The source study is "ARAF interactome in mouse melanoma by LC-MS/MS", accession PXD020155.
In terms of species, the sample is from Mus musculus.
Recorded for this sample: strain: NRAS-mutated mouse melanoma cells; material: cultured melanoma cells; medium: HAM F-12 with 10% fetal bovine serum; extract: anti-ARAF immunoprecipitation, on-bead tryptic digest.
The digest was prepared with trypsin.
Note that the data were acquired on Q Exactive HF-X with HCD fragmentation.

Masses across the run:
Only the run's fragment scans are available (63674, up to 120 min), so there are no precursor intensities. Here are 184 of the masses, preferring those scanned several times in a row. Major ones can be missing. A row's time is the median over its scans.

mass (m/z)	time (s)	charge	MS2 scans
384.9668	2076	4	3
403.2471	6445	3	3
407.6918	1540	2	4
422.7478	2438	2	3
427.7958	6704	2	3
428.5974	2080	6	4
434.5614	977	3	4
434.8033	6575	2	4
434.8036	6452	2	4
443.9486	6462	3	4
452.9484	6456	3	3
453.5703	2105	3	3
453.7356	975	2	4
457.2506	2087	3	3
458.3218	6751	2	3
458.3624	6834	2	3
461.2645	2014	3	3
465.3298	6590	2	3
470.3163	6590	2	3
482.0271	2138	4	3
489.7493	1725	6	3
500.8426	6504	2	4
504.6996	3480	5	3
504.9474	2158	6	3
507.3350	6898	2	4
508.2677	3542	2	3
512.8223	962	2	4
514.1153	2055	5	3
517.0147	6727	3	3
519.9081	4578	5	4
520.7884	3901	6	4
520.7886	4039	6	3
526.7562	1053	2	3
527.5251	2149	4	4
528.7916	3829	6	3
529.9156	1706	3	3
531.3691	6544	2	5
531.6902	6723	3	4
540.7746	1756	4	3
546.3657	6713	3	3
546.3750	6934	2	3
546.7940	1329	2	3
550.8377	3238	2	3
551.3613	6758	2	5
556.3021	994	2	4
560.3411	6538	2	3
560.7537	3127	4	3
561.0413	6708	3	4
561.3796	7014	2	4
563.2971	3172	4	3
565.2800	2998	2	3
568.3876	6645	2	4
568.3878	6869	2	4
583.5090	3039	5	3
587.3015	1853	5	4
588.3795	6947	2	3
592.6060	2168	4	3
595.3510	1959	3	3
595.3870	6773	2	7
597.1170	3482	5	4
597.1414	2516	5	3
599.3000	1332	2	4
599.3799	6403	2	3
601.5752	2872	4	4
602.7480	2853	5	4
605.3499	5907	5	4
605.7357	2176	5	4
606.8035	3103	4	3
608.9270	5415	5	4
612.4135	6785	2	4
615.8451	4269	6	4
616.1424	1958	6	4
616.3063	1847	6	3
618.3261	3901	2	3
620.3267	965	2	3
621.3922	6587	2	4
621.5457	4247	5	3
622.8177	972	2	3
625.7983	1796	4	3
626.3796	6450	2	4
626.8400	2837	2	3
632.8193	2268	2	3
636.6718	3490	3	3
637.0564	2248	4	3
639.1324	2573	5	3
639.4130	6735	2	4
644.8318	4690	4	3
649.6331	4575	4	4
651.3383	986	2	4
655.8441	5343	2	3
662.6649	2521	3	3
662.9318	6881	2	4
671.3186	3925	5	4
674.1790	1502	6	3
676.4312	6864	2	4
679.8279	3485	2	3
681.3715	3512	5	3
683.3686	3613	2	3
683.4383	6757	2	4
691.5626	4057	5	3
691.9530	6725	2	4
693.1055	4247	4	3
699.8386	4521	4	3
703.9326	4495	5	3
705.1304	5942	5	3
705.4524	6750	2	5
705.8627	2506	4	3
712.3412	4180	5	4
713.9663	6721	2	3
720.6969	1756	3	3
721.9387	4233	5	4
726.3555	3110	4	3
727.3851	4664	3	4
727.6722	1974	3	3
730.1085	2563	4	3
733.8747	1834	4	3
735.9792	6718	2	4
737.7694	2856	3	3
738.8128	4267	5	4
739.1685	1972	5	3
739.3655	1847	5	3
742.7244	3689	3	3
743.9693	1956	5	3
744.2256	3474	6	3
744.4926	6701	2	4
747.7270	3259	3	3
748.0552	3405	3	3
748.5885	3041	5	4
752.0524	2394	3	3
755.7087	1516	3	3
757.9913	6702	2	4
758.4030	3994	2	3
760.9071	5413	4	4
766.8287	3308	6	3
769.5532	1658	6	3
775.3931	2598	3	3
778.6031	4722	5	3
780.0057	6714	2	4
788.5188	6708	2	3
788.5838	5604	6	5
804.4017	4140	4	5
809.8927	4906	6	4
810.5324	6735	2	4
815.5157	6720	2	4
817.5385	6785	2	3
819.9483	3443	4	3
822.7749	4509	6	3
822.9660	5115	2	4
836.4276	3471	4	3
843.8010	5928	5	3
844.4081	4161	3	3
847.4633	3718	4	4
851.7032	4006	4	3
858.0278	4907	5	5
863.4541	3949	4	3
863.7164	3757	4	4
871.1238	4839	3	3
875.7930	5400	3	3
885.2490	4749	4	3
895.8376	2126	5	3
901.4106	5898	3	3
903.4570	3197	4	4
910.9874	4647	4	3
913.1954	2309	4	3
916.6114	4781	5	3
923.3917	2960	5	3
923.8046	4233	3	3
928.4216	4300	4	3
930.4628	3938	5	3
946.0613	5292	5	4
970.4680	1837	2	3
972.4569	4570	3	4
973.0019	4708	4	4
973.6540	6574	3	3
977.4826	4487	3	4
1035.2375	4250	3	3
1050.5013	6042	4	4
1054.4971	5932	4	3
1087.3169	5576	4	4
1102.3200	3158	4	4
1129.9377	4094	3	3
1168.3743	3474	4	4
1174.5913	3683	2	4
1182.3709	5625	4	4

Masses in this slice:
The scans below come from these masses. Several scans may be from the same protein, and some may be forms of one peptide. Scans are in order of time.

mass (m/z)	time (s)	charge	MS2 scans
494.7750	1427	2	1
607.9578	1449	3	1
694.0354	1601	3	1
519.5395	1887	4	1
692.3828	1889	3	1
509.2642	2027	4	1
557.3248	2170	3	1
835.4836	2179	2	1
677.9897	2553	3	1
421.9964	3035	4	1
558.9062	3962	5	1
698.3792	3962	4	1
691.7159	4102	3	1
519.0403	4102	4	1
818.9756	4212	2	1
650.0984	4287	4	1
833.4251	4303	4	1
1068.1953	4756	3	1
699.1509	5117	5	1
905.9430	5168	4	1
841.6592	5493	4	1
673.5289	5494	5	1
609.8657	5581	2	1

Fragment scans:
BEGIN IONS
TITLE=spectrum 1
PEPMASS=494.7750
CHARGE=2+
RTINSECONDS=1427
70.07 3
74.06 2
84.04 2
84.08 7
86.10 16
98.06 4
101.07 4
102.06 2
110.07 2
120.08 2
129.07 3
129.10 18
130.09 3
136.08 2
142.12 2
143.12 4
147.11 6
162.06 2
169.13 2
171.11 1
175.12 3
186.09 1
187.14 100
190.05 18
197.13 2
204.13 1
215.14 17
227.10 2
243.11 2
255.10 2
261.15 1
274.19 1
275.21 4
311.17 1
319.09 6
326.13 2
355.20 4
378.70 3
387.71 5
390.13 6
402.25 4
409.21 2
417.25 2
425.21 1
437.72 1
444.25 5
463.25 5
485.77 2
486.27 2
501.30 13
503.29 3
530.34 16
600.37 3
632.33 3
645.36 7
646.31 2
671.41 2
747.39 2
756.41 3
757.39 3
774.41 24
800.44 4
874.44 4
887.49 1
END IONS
Candidate: TIEDLRNK
Posterior probability: 99%
From: Keratin, type I cytoskeletal 14 (KRT14, P02533, Homo sapiens) (or a close relative), a common contaminant
Peak labels:
  74.06 a1
  84.04 Imm-E-H2O
  84.08 Imm-K-NH3
  86.10 Imm-L/I
  102.06 Imm-E
  129.10 y1-H2O
  130.09 y1-NH3
  147.11 y1
  187.14 a2
  197.13 b2-H2O
  215.14 b2
  261.15 y2
  378.70 y6-H2O++
  387.71 y6++
  417.25 y3
  444.25 y7++
  485.77 p-H2O++
  486.27 p-H2O++ isotope
  530.34 y4
  645.36 y5
  774.41 y6
  887.49 y7

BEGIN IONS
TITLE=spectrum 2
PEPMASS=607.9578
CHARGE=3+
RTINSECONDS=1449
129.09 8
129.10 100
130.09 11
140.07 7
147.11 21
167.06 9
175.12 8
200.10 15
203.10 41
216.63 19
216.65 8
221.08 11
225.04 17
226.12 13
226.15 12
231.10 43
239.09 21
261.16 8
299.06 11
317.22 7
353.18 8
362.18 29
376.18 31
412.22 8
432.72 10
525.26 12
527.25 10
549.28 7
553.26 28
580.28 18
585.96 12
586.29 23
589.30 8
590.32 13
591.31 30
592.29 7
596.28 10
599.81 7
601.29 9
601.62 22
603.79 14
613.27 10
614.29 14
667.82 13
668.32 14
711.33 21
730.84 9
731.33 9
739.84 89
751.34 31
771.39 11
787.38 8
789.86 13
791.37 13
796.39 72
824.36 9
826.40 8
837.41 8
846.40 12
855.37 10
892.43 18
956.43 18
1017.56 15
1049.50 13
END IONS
Candidate: TELGSQTPESSRSEASR
Posterior probability: 90%
From: KAT8 regulatory NSL complex subunit 2 (Kansl2, Q8BQR4)
Peak labels:
  175.12 y1
  203.10 a2
  231.10 b2
  553.26 y10++
  603.79 y11++
  667.82 y12++
  668.32 y12++ isotope
  711.33 y13++
  730.84 y14-H2O++
  731.33 y14-NH3++
  739.84 y14++
  787.38 y15-H2O++
  796.39 y15++

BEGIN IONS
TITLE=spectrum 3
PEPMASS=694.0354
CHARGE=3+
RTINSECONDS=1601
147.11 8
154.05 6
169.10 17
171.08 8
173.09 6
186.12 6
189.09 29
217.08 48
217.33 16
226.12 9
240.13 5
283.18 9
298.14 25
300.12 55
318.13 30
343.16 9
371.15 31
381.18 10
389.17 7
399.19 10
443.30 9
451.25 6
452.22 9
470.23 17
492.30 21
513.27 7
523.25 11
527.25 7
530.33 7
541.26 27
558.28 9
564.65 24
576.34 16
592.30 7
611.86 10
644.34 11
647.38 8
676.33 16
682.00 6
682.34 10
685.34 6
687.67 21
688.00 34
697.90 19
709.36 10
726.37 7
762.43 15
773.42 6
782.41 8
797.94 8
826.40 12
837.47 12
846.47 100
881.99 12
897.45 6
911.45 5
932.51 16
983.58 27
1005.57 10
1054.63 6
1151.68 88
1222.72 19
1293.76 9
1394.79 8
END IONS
Candidate: SETAPAETAAPAPVEKSPAKK
Posterior probability: 99%
From: Histone H1.5 (H1-5, P43276)
Peak labels:
  147.11 y1
  169.10 internal AP
  173.09 internal TA
  189.09 a2
  217.08 b2
  240.13 internal APA
  298.14 internal PAE
  300.12 b3-H2O
  318.13 b3
  371.15 b4-H2O
  389.17 b4
  399.19 internal ETAP
  443.30 y4
  470.23 internal PAETA
  492.30 y9++
  530.33 y5
  541.26 internal PAETAA
  576.34 y11++
  611.86 y12++
  647.38 y13++
  697.90 y14++
  762.43 y15++
  797.94 y16++
  837.47 y17-H2O++
  846.47 y17++
  881.99 y18++
  932.51 y19++
  983.58 y9
  1054.63 y10
  1151.68 y11
  1222.72 y12
  1293.76 y13
  1394.79 y14

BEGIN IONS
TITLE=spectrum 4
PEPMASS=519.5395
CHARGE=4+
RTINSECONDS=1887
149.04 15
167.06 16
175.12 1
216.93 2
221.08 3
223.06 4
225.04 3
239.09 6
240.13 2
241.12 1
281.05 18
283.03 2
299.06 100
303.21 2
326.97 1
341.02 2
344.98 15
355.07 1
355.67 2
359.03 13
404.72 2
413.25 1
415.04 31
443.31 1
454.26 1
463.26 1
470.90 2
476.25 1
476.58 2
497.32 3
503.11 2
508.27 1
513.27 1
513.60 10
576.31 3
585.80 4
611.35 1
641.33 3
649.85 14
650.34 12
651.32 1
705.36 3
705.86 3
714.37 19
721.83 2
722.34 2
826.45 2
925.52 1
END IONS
Candidate: KGNLPTPGSQAVVGGSQPPRK
Posterior probability: 90%
From: E3 ubiquitin-protein ligase ZNF598 (Znf598, Q80YR4)
Peak labels:
  303.21 y2
  404.72 y8-H2O++
  413.25 b4
  454.26 y9-H2O++
  463.26 y9++
  497.32 y4
  611.35 b6
  826.45 y8
  925.52 y9

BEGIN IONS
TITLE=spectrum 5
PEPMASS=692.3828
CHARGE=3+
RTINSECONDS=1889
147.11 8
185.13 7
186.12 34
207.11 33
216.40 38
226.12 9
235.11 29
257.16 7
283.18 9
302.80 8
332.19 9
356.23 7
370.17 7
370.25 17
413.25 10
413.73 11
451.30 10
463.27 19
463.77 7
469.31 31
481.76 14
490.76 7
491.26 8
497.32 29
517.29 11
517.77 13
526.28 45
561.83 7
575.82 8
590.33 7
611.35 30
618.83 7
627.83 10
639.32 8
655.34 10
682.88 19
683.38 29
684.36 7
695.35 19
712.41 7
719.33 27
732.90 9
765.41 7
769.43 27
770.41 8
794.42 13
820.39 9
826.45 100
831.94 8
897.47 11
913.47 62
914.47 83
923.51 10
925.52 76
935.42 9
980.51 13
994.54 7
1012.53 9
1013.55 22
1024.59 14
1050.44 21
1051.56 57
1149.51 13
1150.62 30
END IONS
The same neutral mass as scan 4, in a different charge state and at about the same time. Recurring here: that scan's b4, b6, y4, y8, y9 and y9++.
Candidate: KGNLPTPGSQAVVGGSQPPRK
Posterior probability: 99%
From: E3 ubiquitin-protein ligase ZNF598 (Znf598, Q80YR4)
Peak labels:
  147.11 y1
  186.12 b2
  226.12 internal QP
  370.17 internal PGSQ
  413.25 b4
  413.73 y8++
  463.27 y9++
  481.76 b10-H2O++
  490.76 b10++
  491.26 b10++ isotope
  497.32 y4
  517.77 b11-NH3++
  526.28 b11++
  575.82 b12++
  611.35 b6
  712.41 y6
  732.90 y15++
  769.43 y7
  826.45 y8
  831.94 y17++
  925.52 y9
  980.51 b10
  1024.59 y10
  1051.56 b11
  1150.62 b12

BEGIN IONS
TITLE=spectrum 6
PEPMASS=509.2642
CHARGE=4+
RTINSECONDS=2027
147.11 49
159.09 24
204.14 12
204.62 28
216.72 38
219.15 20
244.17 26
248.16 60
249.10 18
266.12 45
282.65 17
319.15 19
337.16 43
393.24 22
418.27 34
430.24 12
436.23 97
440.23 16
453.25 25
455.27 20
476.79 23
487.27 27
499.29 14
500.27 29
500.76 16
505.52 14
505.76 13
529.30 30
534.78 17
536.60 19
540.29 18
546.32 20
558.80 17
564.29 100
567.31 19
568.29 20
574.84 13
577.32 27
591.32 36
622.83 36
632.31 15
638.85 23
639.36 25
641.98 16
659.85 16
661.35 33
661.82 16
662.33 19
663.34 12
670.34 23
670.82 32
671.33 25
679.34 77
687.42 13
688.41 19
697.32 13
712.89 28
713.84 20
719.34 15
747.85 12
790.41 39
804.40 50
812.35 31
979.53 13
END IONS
Candidate: HQAVQLPREGQEDQGLTK
Posterior probability: 99%
From: Polypyrimidine tract-binding protein 3 (Ptbp3, Q8BHD7)
Peak labels:
  147.11 y1
  248.16 y2
  249.10 b2-NH3
  266.12 b2
  282.65 b5++
  319.15 b3-H2O
  337.16 b3
  418.27 y4
  436.23 b4
  529.30 y5-NH3
  546.32 y5
  558.80 b10++
  564.29 b5
  568.29 internal PREGQ
  622.83 b11++
  661.35 y6
  670.34 y12-H2O++
  670.82 y12-NH3++
  679.34 y12++
  697.32 internal PREGQE
  790.41 y7

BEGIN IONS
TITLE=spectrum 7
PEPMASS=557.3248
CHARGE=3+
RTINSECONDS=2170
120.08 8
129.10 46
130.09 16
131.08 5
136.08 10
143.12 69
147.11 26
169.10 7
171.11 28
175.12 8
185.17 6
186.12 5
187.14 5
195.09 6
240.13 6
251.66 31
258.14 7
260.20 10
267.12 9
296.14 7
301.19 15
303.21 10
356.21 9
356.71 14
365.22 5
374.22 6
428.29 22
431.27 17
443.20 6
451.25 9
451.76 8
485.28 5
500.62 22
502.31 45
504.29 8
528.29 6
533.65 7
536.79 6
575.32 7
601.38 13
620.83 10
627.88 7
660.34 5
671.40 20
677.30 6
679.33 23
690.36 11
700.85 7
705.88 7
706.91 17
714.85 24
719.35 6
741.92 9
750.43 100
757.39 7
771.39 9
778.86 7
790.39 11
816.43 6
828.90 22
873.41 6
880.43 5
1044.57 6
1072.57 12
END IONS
Candidate: AVSASKERGGVSLPALK
Posterior probability: 90%
From: Histone H1.5 (H1-5, P43276)
Peak labels:
  129.10 y1-H2O
  130.09 y1-NH3
  143.12 a2
  147.11 y1
  171.11 b2
  240.13 b3-H2O
  258.14 b3
  260.20 y2
  428.29 y4
  500.62 y15+++
  533.65 y16+++
  627.88 y12++
  671.40 y13++
  705.88 b15++
  706.91 y14++
  741.92 y15-NH3++
  750.43 y15++

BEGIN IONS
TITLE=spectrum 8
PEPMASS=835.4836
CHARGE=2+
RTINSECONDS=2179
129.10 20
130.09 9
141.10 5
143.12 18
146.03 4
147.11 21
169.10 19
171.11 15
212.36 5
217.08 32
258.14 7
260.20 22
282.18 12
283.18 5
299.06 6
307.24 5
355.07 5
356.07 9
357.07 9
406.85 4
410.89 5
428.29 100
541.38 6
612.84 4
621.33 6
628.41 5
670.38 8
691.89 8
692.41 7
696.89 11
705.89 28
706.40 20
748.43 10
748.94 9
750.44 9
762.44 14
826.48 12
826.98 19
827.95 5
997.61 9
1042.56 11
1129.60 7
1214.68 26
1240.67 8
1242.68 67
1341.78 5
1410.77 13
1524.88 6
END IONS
Same neutral mass as scan 7, at another charge and at about the same time. The peaks in common include scan 7's b2, b3, b15++, y1, y2, y4 and y15++.
Candidate: AVSASKERGGVSLPALK
Posterior probability: 99%
From: Histone H1.5 (H1-5, P43276)
Peak labels:
  129.10 y1-H2O
  130.09 y1-NH3
  141.10 internal PA-CO
  143.12 a2
  147.11 y1
  169.10 internal PA
  171.11 b2
  258.14 b3
  260.20 y2
  282.18 internal LPA
  428.29 y4
  541.38 y5
  612.84 b13-H2O++
  628.41 y6
  670.38 b14++
  696.89 b15-H2O++
  705.89 b15++
  750.44 y15++
  762.44 b16++
  826.48 p-H2O++
  826.98 p-NH3++
  997.61 y10
  1042.56 b11
  1129.60 b12
  1214.68 a13
  1242.68 b13
  1341.78 y13
  1410.77 b15

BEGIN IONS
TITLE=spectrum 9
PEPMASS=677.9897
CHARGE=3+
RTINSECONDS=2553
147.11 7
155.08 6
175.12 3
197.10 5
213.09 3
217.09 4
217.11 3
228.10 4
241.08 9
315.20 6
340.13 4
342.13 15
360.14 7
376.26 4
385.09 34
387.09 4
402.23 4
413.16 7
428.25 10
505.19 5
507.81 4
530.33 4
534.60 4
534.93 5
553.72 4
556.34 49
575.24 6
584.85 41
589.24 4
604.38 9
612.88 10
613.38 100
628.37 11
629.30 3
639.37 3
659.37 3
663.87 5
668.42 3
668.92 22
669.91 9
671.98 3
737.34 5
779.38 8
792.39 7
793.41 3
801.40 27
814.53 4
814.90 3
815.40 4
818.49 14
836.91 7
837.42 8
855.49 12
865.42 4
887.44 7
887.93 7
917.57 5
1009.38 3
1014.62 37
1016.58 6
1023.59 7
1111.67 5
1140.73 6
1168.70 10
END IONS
Candidate: S(+79.97)ETAPAETAAPAPVEKSPAK
Posterior probability: 45%
Could also be: SET(+79.97)APAETAAPAPVEKSPAK (confidence 15%)
The doubt is over which residue is modified.
From: Histone H1.5 (H1-5, P43276), if the peptide is right
Peak labels under the best match:
  147.11 y1
  315.20 y3
  402.23 y4
  428.25 y8++
  530.33 y5
  659.37 y6
  671.98 p-H2O+++
  855.49 y8
  1009.38 b10
  1023.59 y10

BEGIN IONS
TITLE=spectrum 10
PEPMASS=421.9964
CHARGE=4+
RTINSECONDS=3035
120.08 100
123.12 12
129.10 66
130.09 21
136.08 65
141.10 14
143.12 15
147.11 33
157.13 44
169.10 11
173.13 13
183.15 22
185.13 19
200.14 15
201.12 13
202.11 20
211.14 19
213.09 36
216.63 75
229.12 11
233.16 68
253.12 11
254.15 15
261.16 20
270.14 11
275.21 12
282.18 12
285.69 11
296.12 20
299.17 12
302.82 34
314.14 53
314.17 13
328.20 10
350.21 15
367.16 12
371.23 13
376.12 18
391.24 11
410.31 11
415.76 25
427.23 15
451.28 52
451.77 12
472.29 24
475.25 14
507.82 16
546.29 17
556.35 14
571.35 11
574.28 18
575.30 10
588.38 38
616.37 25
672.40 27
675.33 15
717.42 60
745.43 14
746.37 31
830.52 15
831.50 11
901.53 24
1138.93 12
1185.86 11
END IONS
Candidate: LFPDTPLALEANKKK
Posterior probability: 99%
From: Interleukin enhancer-binding factor 3 (Ilf3, Q9Z1X4)
Peak labels:
  120.08 Imm-F
  129.10 y1-H2O
  130.09 y1-NH3
  147.11 y1
  233.16 a2
  261.16 b2
  275.21 y2
  282.18 internal PLA
  296.12 internal PDT-H2O
  314.14 internal PDT
  314.17 internal ALE
  350.21 y6-H2O++
  371.23 y10+++
  415.76 y7++
  451.28 y8++
  507.82 y9++
  556.35 y10++
  571.35 y5-NH3
  574.28 b5
  588.38 y5
  717.42 y6
  830.52 y7
  901.53 y8

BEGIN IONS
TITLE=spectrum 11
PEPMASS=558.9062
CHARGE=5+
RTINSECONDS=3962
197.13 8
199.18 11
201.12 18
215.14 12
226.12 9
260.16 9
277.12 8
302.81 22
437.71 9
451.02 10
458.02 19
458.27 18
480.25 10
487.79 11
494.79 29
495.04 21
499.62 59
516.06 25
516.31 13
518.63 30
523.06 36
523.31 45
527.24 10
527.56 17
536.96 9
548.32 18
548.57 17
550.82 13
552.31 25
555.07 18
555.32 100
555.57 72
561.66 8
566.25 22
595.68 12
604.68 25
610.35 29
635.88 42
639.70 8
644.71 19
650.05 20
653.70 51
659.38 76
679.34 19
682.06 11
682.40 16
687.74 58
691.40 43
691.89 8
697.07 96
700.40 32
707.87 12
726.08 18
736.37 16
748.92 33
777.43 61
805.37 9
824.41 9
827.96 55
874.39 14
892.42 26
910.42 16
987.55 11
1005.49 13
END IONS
Candidate: VEHEALGSSLLTGPEGLLAKERENLK
Posterior probability: 90%
From: KAT8 regulatory NSL complex subunit 2 (Kansl2, Q8BQR4)
Peak labels:
  201.12 a2
  499.62 y13+++
  518.63 y14+++
  550.82 y9++
  552.31 y15+++
  566.25 b5
  635.88 y11++
  659.38 y5
  679.34 b6
  691.40 y12-H2O++
  691.89 y12-NH3++
  700.40 y12++
  736.37 b7
  748.92 y13++
  777.43 y14++
  805.37 b8-H2O
  827.96 y15++
  892.42 b9-H2O
  910.42 b9
  987.55 y8
  1005.49 b10-H2O

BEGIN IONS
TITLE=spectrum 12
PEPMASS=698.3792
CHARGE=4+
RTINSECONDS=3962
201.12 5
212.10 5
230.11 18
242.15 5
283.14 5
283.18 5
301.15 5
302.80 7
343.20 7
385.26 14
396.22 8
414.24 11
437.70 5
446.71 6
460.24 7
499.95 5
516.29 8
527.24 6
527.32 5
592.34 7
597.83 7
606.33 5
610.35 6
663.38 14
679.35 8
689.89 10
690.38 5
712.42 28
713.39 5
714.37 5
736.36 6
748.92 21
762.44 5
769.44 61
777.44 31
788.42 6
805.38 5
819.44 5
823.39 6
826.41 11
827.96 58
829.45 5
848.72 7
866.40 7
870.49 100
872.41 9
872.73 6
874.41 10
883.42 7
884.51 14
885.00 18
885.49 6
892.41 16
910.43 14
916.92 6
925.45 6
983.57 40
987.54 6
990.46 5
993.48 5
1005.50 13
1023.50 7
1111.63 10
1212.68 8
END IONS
The same neutral mass as scan 11, at another charge and at about the same time. Shared peaks include scan 11's b6, b7, b9, y13++, y14++ and y15++.
Candidate: VEHEALGSSLLTGPEGLLAKERENLK
Posterior probability: 90%
From: KAT8 regulatory NSL complex subunit 2 (Kansl2, Q8BQR4)
Peak labels:
  201.12 a2
  242.15 internal ALG
  446.71 b9-H2O++
  679.35 b6
  736.36 b7
  748.92 y13++
  777.44 y14++
  788.42 y6
  805.38 b8-H2O
  819.44 y15-NH3++
  823.39 b8
  827.96 y15++
  884.51 y16++
  892.41 b9-H2O
  910.43 b9
  1005.50 b10-H2O
  1023.50 b10

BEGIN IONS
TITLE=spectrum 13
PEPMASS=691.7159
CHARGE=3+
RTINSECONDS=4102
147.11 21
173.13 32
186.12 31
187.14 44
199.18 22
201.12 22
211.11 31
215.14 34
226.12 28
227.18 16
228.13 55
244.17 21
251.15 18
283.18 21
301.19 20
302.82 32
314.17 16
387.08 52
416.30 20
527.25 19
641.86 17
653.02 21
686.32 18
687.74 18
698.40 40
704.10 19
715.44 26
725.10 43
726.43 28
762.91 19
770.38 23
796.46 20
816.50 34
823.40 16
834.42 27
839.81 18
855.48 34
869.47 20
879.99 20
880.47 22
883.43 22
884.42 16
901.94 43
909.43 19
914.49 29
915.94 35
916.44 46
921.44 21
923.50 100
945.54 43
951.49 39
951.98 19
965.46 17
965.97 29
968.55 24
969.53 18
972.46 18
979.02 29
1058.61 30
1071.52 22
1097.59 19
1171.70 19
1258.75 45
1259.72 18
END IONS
Candidate: VQSSYLHSLLETGELLRK
Posterior probability: 99%
From: N-alpha-acetyltransferase 25, NatB auxiliary subunit (Naa25, Q8BWZ3)
Peak labels:
  147.11 y1
  211.11 b2-NH3
  228.13 b2
  416.30 y3
  698.40 y12++
  715.44 y6
  816.50 y7
  879.99 y15++
  884.42 b8-H2O
  914.49 y16-H2O++
  923.50 y16++
  945.54 y8
  979.02 y17-NH3++
  1058.61 y9
  1171.70 y10
  1258.75 y11

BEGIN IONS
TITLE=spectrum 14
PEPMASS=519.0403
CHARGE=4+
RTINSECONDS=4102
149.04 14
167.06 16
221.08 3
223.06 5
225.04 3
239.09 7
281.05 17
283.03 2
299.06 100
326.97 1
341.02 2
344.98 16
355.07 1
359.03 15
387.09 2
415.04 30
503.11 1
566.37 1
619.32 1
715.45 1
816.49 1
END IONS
Candidate: VQSSYLHSLLETGELLRK
Posterior probability: 60%
From: N-alpha-acetyltransferase 25, NatB auxiliary subunit (Naa25, Q8BWZ3), if the peptide is right
Peak labels:
  715.45 y6
  816.49 y7

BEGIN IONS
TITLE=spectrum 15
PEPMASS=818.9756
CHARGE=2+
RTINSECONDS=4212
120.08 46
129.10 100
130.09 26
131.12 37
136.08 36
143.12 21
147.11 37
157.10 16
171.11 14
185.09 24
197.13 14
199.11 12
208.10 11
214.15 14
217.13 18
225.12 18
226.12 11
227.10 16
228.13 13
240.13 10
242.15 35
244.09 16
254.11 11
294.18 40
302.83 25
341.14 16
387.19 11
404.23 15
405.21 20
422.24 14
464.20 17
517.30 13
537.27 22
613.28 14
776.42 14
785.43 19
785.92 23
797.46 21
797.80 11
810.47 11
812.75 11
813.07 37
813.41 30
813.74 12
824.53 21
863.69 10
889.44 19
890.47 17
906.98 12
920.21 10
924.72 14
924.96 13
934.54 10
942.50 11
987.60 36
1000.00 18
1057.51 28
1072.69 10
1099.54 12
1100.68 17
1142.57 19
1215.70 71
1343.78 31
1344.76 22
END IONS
Candidate: LIRLQSLYIDQFK
Posterior probability: 99%
From: KAT8 regulatory NSL complex subunit 2 (Kansl2, Q8BQR4)
Peak labels:
  120.08 Imm-F
  129.10 y1-H2O
  130.09 y1-NH3
  136.08 Imm-Y
  147.11 y1
  294.18 y2
  404.23 y3-H2O
  405.21 y3-NH3
  422.24 y3
  537.27 y4
  810.47 p-NH3++
  813.41 y6
  824.53 b7
  987.60 b8
  1072.69 a9
  1100.68 b9
  1215.70 b10
  1343.78 b11

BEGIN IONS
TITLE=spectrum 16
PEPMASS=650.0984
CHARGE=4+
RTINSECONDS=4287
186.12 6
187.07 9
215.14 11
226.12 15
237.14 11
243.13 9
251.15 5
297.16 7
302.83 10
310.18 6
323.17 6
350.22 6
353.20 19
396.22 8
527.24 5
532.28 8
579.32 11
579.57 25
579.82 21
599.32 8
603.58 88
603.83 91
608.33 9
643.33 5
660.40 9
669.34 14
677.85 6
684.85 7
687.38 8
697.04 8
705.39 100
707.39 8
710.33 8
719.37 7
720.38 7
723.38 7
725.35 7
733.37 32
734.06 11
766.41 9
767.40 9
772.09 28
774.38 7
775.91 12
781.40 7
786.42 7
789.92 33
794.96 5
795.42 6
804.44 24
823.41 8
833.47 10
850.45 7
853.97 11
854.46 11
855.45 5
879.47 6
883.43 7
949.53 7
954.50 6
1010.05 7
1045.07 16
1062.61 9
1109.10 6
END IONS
Candidate: ADPPQAMNALMRLNQLKPGLQYK
Posterior probability: 90%
From: Interleukin enhancer-binding factor 3 (Ilf3, Q9Z1X4)
Peak labels:
  187.07 b2
  297.16 internal PQA
  310.18 y2
  323.17 internal PPQ
  353.20 y6++
  396.22 internal PGLQ
  603.58 y21++++
  603.83 y21++++ isotope
  608.33 y5
  697.04 y18+++
  705.39 y6
  772.09 y20+++
  786.42 y13-NH3++
  794.96 y13++
  804.44 y21+++
  833.47 y7
  1045.07 y18++
  1109.10 y19++

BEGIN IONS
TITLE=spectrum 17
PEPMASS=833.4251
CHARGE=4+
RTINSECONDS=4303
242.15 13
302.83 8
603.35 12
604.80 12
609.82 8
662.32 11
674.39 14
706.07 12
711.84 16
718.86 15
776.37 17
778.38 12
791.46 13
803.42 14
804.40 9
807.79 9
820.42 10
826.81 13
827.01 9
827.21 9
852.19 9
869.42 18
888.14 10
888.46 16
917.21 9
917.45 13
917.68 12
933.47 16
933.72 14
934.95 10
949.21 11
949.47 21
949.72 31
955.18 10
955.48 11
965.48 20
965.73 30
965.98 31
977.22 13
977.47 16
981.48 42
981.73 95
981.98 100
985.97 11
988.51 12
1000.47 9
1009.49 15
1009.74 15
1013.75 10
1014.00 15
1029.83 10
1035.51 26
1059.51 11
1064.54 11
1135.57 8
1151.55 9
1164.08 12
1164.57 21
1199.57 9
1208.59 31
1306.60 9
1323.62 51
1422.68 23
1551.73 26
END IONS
Candidate: LISQTGPVHAPIFTMSVEVDGSNFEASGPSKK
Posterior probability: 90%
From: Interleukin enhancer-binding factor 3 (Ilf3, Q9Z1X4)
Peak labels:
  603.35 y6
  604.80 y12++
  662.32 y13++
  674.39 y7
  711.84 y14++
  776.37 y15++
  803.42 y8
  869.42 y17++
  933.47 y9-NH3
  934.95 y18++
  1035.51 y30+++
  1064.54 y10
  1151.55 y11
  1164.08 y22++
  1199.57 y23++
  1208.59 y12
  1306.60 y13-NH3
  1323.62 y13
  1422.68 y14
  1551.73 y15

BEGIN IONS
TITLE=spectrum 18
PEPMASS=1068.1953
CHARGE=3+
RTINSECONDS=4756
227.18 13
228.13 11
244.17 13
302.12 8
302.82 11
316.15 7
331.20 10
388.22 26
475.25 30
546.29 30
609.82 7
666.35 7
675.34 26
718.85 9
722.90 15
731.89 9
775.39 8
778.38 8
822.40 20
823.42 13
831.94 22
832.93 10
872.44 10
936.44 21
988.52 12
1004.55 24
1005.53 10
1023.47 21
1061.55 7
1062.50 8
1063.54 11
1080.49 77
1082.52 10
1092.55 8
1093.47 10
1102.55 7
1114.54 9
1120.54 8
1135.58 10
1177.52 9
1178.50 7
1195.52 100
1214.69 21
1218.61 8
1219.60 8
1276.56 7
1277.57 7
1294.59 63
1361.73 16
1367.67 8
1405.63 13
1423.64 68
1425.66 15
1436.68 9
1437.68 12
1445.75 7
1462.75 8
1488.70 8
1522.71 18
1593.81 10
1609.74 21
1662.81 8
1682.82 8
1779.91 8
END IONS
Relative to scan 17, this peptide measures about 128.11 Da lighter. Moved by the same mass: that scan's y6 to 475.25 (y5 here), y7 to 546.29 (y6 here), y10 to 936.44 (y9 here), y11 to 1023.47 (y10 here), y12 to 1080.49 (y11 here).
Candidate: LISQTGPVHAPIFTMSVEVDGSNFEASGPSK
Posterior probability: 99%
From: Interleukin enhancer-binding factor 3 (Ilf3, Q9Z1X4)
Peak labels:
  227.18 b2
  316.15 internal SVE
  331.20 y3
  388.22 y4
  475.25 y5
  546.29 y6
  675.34 y7
  722.90 b14-H2O++
  822.40 y8
  831.94 b16-H2O++
  936.44 y9
  1004.55 b10
  1023.47 y10
  1080.49 y11
  1177.52 y12-H2O
  1178.50 y12-NH3
  1195.52 y12
  1214.69 b12
  1277.57 y13-NH3
  1294.59 y13
  1405.63 y14-H2O
  1423.64 y14
  1436.68 b28++
  1488.70 y29++
  1522.71 y15
  1609.74 y16

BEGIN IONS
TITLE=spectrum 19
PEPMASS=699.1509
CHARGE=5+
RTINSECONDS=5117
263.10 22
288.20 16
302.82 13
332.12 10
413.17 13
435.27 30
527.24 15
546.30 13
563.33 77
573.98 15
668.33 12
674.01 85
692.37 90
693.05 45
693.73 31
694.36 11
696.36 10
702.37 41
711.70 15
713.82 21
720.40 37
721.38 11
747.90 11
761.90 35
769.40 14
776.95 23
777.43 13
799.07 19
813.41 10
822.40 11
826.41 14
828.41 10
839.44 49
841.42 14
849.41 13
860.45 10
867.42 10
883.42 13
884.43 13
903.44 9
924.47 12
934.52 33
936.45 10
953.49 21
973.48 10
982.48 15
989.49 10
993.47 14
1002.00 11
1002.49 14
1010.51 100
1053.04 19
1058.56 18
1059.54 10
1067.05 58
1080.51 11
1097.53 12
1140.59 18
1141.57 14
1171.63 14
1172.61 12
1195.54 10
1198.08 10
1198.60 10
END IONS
Candidate: KSTWRFHLDLTHPVEDGIFDSGNFEQFLR
Posterior probability: 90%
From: Ribosomal protein eL22-like 1 (Rpl22l1, Q9D7S7)
Peak labels:
  263.10 internal FD
  288.20 y2
  435.27 y3
  546.30 y4-NH3
  563.33 y4
  674.01 b17+++
  692.37 y5
  711.70 b18+++
  761.90 b12++
  799.07 b20+++
  822.40 y6-NH3
  839.44 y6
  924.47 b15++
  936.45 y7-NH3
  953.49 y7
  973.48 b16-NH3++
  993.47 y8-NH3
  1002.00 b17-NH3++
  1002.49 b17-NH3++ isotope
  1010.51 y8
  1067.05 b18++
  1080.51 y9-NH3
  1097.53 y9
  1140.59 b19++
  1195.54 y10-NH3
  1198.08 b20++

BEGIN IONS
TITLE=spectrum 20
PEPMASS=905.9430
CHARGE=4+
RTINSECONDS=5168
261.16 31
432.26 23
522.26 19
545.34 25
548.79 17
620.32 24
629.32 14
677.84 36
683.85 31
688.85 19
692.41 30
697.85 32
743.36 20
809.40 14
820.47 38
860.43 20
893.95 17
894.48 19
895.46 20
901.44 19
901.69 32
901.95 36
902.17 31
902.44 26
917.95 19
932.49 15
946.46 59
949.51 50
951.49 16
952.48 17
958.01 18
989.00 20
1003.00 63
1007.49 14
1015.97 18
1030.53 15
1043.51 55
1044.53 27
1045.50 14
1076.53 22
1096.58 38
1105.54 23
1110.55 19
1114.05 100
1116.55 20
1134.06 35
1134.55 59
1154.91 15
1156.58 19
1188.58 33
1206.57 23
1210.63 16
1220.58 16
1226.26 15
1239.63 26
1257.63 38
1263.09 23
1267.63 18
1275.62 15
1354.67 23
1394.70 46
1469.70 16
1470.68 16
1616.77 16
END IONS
Candidate: STWRFHLDLTHPVEDGIFDSGNFEQFLREK
Posterior probability: 99%
From: Ribosomal protein eL22-like 1 (Rpl22l1, Q9D7S7)
Peak labels:
  261.16 internal IF
  432.26 y3
  522.26 b8++
  545.34 y4
  548.79 y8++
  620.32 b10-H2O++
  629.32 b10++
  677.84 y11++
  688.85 b11-H2O++
  692.41 y5
  697.85 b11++
  820.47 y6
  860.43 b14++
  893.95 y15++
  901.44 p-H2O++++
  901.69 p-NH3++++
  917.95 b15++
  932.49 y7-NH3
  946.46 b16++
  949.51 y7
  1003.00 b17++
  1015.97 y17++
  1043.51 b8
  1076.53 b18++
  1096.58 y8
  1105.54 y19-NH3++
  1114.05 y19++
  1134.06 b19++
  1156.58 b9
  1210.63 y9
  1239.63 b10-H2O
  1257.63 b10
  1263.09 b22++
  1267.63 y10
  1354.67 y11
  1394.70 b11
  1469.70 y12
  1616.77 y13

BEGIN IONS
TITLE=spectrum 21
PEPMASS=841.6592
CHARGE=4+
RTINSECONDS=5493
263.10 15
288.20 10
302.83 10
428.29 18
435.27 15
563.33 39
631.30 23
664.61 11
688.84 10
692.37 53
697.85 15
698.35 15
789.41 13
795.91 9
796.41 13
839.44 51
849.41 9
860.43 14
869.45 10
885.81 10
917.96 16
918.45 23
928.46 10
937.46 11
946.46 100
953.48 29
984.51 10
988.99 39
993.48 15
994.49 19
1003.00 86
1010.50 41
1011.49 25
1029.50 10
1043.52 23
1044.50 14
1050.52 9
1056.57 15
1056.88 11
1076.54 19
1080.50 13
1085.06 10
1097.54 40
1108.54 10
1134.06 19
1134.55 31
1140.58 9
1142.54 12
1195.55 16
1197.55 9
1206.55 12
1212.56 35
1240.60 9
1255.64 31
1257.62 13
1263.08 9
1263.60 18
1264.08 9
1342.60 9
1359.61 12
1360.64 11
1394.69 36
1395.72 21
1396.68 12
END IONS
Against scan 19, this peptide measures about 128.11 Da lighter. Shared peaks include that scan's y2, y3, y4, y5, y6, y7, y8 and y9. Shifted by that mass, divided by the ion's charge: scan 19's b12++ to 697.85 (b11++ here), b15++ to 860.43 (b14++ here), b17+++ to 631.30 (b16+++ here), b18++ to 1003.00 (b17++ here), b19++ to 1076.54 (b18++ here).
Candidate: STWRFHLDLTHPVEDGIFDSGNFEQFLR
Posterior probability: 99%
From: Ribosomal protein eL22-like 1 (Rpl22l1, Q9D7S7)
Peak labels:
  263.10 internal FD
  288.20 y2
  435.27 y3
  563.33 y4
  631.30 b16+++
  688.84 b11-H2O++
  692.37 y5
  697.85 b11++
  698.35 b11++ isotope
  795.91 b13++
  796.41 b13++ isotope
  839.44 y6
  860.43 b14++
  917.96 b15++
  928.46 b7
  937.46 b16-H2O++
  946.46 b16++
  953.48 y7
  993.48 y8-NH3
  994.49 b17-NH3++
  1003.00 b17++
  1010.50 y8
  1043.52 b8
  1076.54 b18++
  1080.50 y9-NH3
  1097.54 y9
  1134.06 b19++
  1134.55 b19++ isotope
  1195.55 y10-NH3
  1197.55 b21-NH3++
  1212.56 y10
  1240.60 b10-NH3
  1257.62 b10
  1263.08 b22++
  1342.60 y11-NH3
  1359.61 y11
  1394.69 b11

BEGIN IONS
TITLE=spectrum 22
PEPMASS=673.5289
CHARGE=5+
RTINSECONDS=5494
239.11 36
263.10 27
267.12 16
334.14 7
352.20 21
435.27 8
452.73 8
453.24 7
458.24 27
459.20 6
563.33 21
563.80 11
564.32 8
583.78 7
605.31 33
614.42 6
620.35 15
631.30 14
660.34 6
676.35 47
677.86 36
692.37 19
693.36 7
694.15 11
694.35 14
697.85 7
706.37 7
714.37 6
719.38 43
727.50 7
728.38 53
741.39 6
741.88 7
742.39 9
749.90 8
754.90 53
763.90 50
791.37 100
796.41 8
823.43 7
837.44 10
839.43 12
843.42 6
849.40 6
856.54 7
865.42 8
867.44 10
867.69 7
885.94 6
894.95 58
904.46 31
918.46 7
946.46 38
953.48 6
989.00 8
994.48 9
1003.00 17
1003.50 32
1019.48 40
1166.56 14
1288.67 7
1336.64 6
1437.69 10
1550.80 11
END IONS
The same neutral mass as scan 21, in a different charge state and at about the same time. Shared peaks include that scan's b16++, b16+++, b17++, y3, y4, y5, y6 and y7.
Candidate: STWRFHLDLTHPVEDGIFDSGNFEQFLR
Posterior probability: 90%
From: Ribosomal protein eL22-like 1 (Rpl22l1, Q9D7S7)
Peak labels:
  435.27 y3
  563.33 y4
  631.30 b16+++
  660.34 b5-H2O
  692.37 y5
  697.85 b11++
  839.43 y6
  946.46 b16++
  953.48 y7
  994.48 b17-NH3++
  1003.00 b17++
  1003.50 b17++ isotope
  1336.64 b23++

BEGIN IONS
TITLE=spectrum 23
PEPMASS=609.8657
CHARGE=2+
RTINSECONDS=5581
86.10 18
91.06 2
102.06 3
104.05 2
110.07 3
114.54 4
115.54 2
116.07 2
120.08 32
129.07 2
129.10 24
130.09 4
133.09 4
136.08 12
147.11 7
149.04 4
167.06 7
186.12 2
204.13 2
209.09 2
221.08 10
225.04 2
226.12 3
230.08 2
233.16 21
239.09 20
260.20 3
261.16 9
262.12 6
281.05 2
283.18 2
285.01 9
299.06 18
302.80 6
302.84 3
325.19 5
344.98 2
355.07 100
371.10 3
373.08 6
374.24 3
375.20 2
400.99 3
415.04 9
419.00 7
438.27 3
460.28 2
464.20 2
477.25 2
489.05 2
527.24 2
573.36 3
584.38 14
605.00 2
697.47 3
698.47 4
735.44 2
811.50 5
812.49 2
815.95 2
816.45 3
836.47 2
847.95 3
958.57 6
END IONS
Candidate: FLFNLPLNIK
Posterior probability: 99%
From: Exocyst complex component 2 (Exoc2, Q9D4H1)
Peak labels:
  86.10 Imm-L/I
  120.08 Imm-F
  129.10 y1-H2O
  130.09 y1-NH3
  147.11 y1
  233.16 a2
  260.20 y2
  261.16 b2
  325.19 internal NLP
  374.24 y3
  375.20 internal LFN
  438.27 internal NLPL
  584.38 y5
  697.47 y6
  811.50 y7
  958.57 y8

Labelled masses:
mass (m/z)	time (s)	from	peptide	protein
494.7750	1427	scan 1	TIEDLRNK	KRT14 of Homo sapiens (or a close relative), a contaminant
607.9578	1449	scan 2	TELGSQTPESSRSEASR	Kansl2
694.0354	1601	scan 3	SETAPAETAAPAPVEKSPAKK	H1-5
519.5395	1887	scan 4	KGNLPTPGSQAVVGGSQPPRK	Znf598
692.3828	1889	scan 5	KGNLPTPGSQAVVGGSQPPRK	Znf598
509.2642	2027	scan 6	HQAVQLPREGQEDQGLTK	Ptbp3
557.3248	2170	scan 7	AVSASKERGGVSLPALK	H1-5
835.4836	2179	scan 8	AVSASKERGGVSLPALK	H1-5
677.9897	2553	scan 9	S(+79.97)ETAPAETAAPAPVEKSPAK (only a guess)	H1-5, if the peptide is right
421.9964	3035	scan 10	LFPDTPLALEANKKK	Ilf3
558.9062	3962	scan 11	VEHEALGSSLLTGPEGLLAKERENLK	Kansl2
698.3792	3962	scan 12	VEHEALGSSLLTGPEGLLAKERENLK	Kansl2
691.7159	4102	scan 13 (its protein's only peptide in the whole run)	VQSSYLHSLLETGELLRK	Naa25 (rests on one peptide)
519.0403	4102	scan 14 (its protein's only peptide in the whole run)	VQSSYLHSLLETGELLRK (uncertain)	Naa25, if the peptide is right (rests on one peptide)
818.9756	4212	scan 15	LIRLQSLYIDQFK	Kansl2
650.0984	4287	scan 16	ADPPQAMNALMRLNQLKPGLQYK	Ilf3
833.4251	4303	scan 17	LISQTGPVHAPIFTMSVEVDGSNFEASGPSKK	Ilf3
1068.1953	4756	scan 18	LISQTGPVHAPIFTMSVEVDGSNFEASGPSK	Ilf3
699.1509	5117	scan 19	KSTWRFHLDLTHPVEDGIFDSGNFEQFLR	Rpl22l1
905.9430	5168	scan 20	STWRFHLDLTHPVEDGIFDSGNFEQFLREK	Rpl22l1
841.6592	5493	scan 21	STWRFHLDLTHPVEDGIFDSGNFEQFLR	Rpl22l1
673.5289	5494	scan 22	STWRFHLDLTHPVEDGIFDSGNFEQFLR	Rpl22l1
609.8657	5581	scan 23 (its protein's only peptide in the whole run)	FLFNLPLNIK	Exoc2 (rests on one peptide)

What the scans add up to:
- Scans 2, 11, 12 and 15: 3 peptides of KAT8 regulatory NSL complex subunit 2 (Kansl2, Q8BQR4). These scans cover residues 125-141, 200-212 and 231-256 of its 486 residues.
- Scans 3, 7 and 8: 2 peptides of Histone H1.5 (H1-5, P43276). These scans cover residues 2-22 and 47-63 of its 223 residues. Scan 9 may belong here too.
- Scans 10, 16, 17 and 18: 4 peptides of Interleukin enhancer-binding factor 3 (Ilf3, Q9Z1X4). These scans cover residues 397-451 and 588-602 of its 898 residues.
- Scans 19, 20, 21 and 22: 3 peptides of Ribosomal protein eL22-like 1 (Rpl22l1, Q9D7S7). These scans cover residues 11-41 of its 122 residues.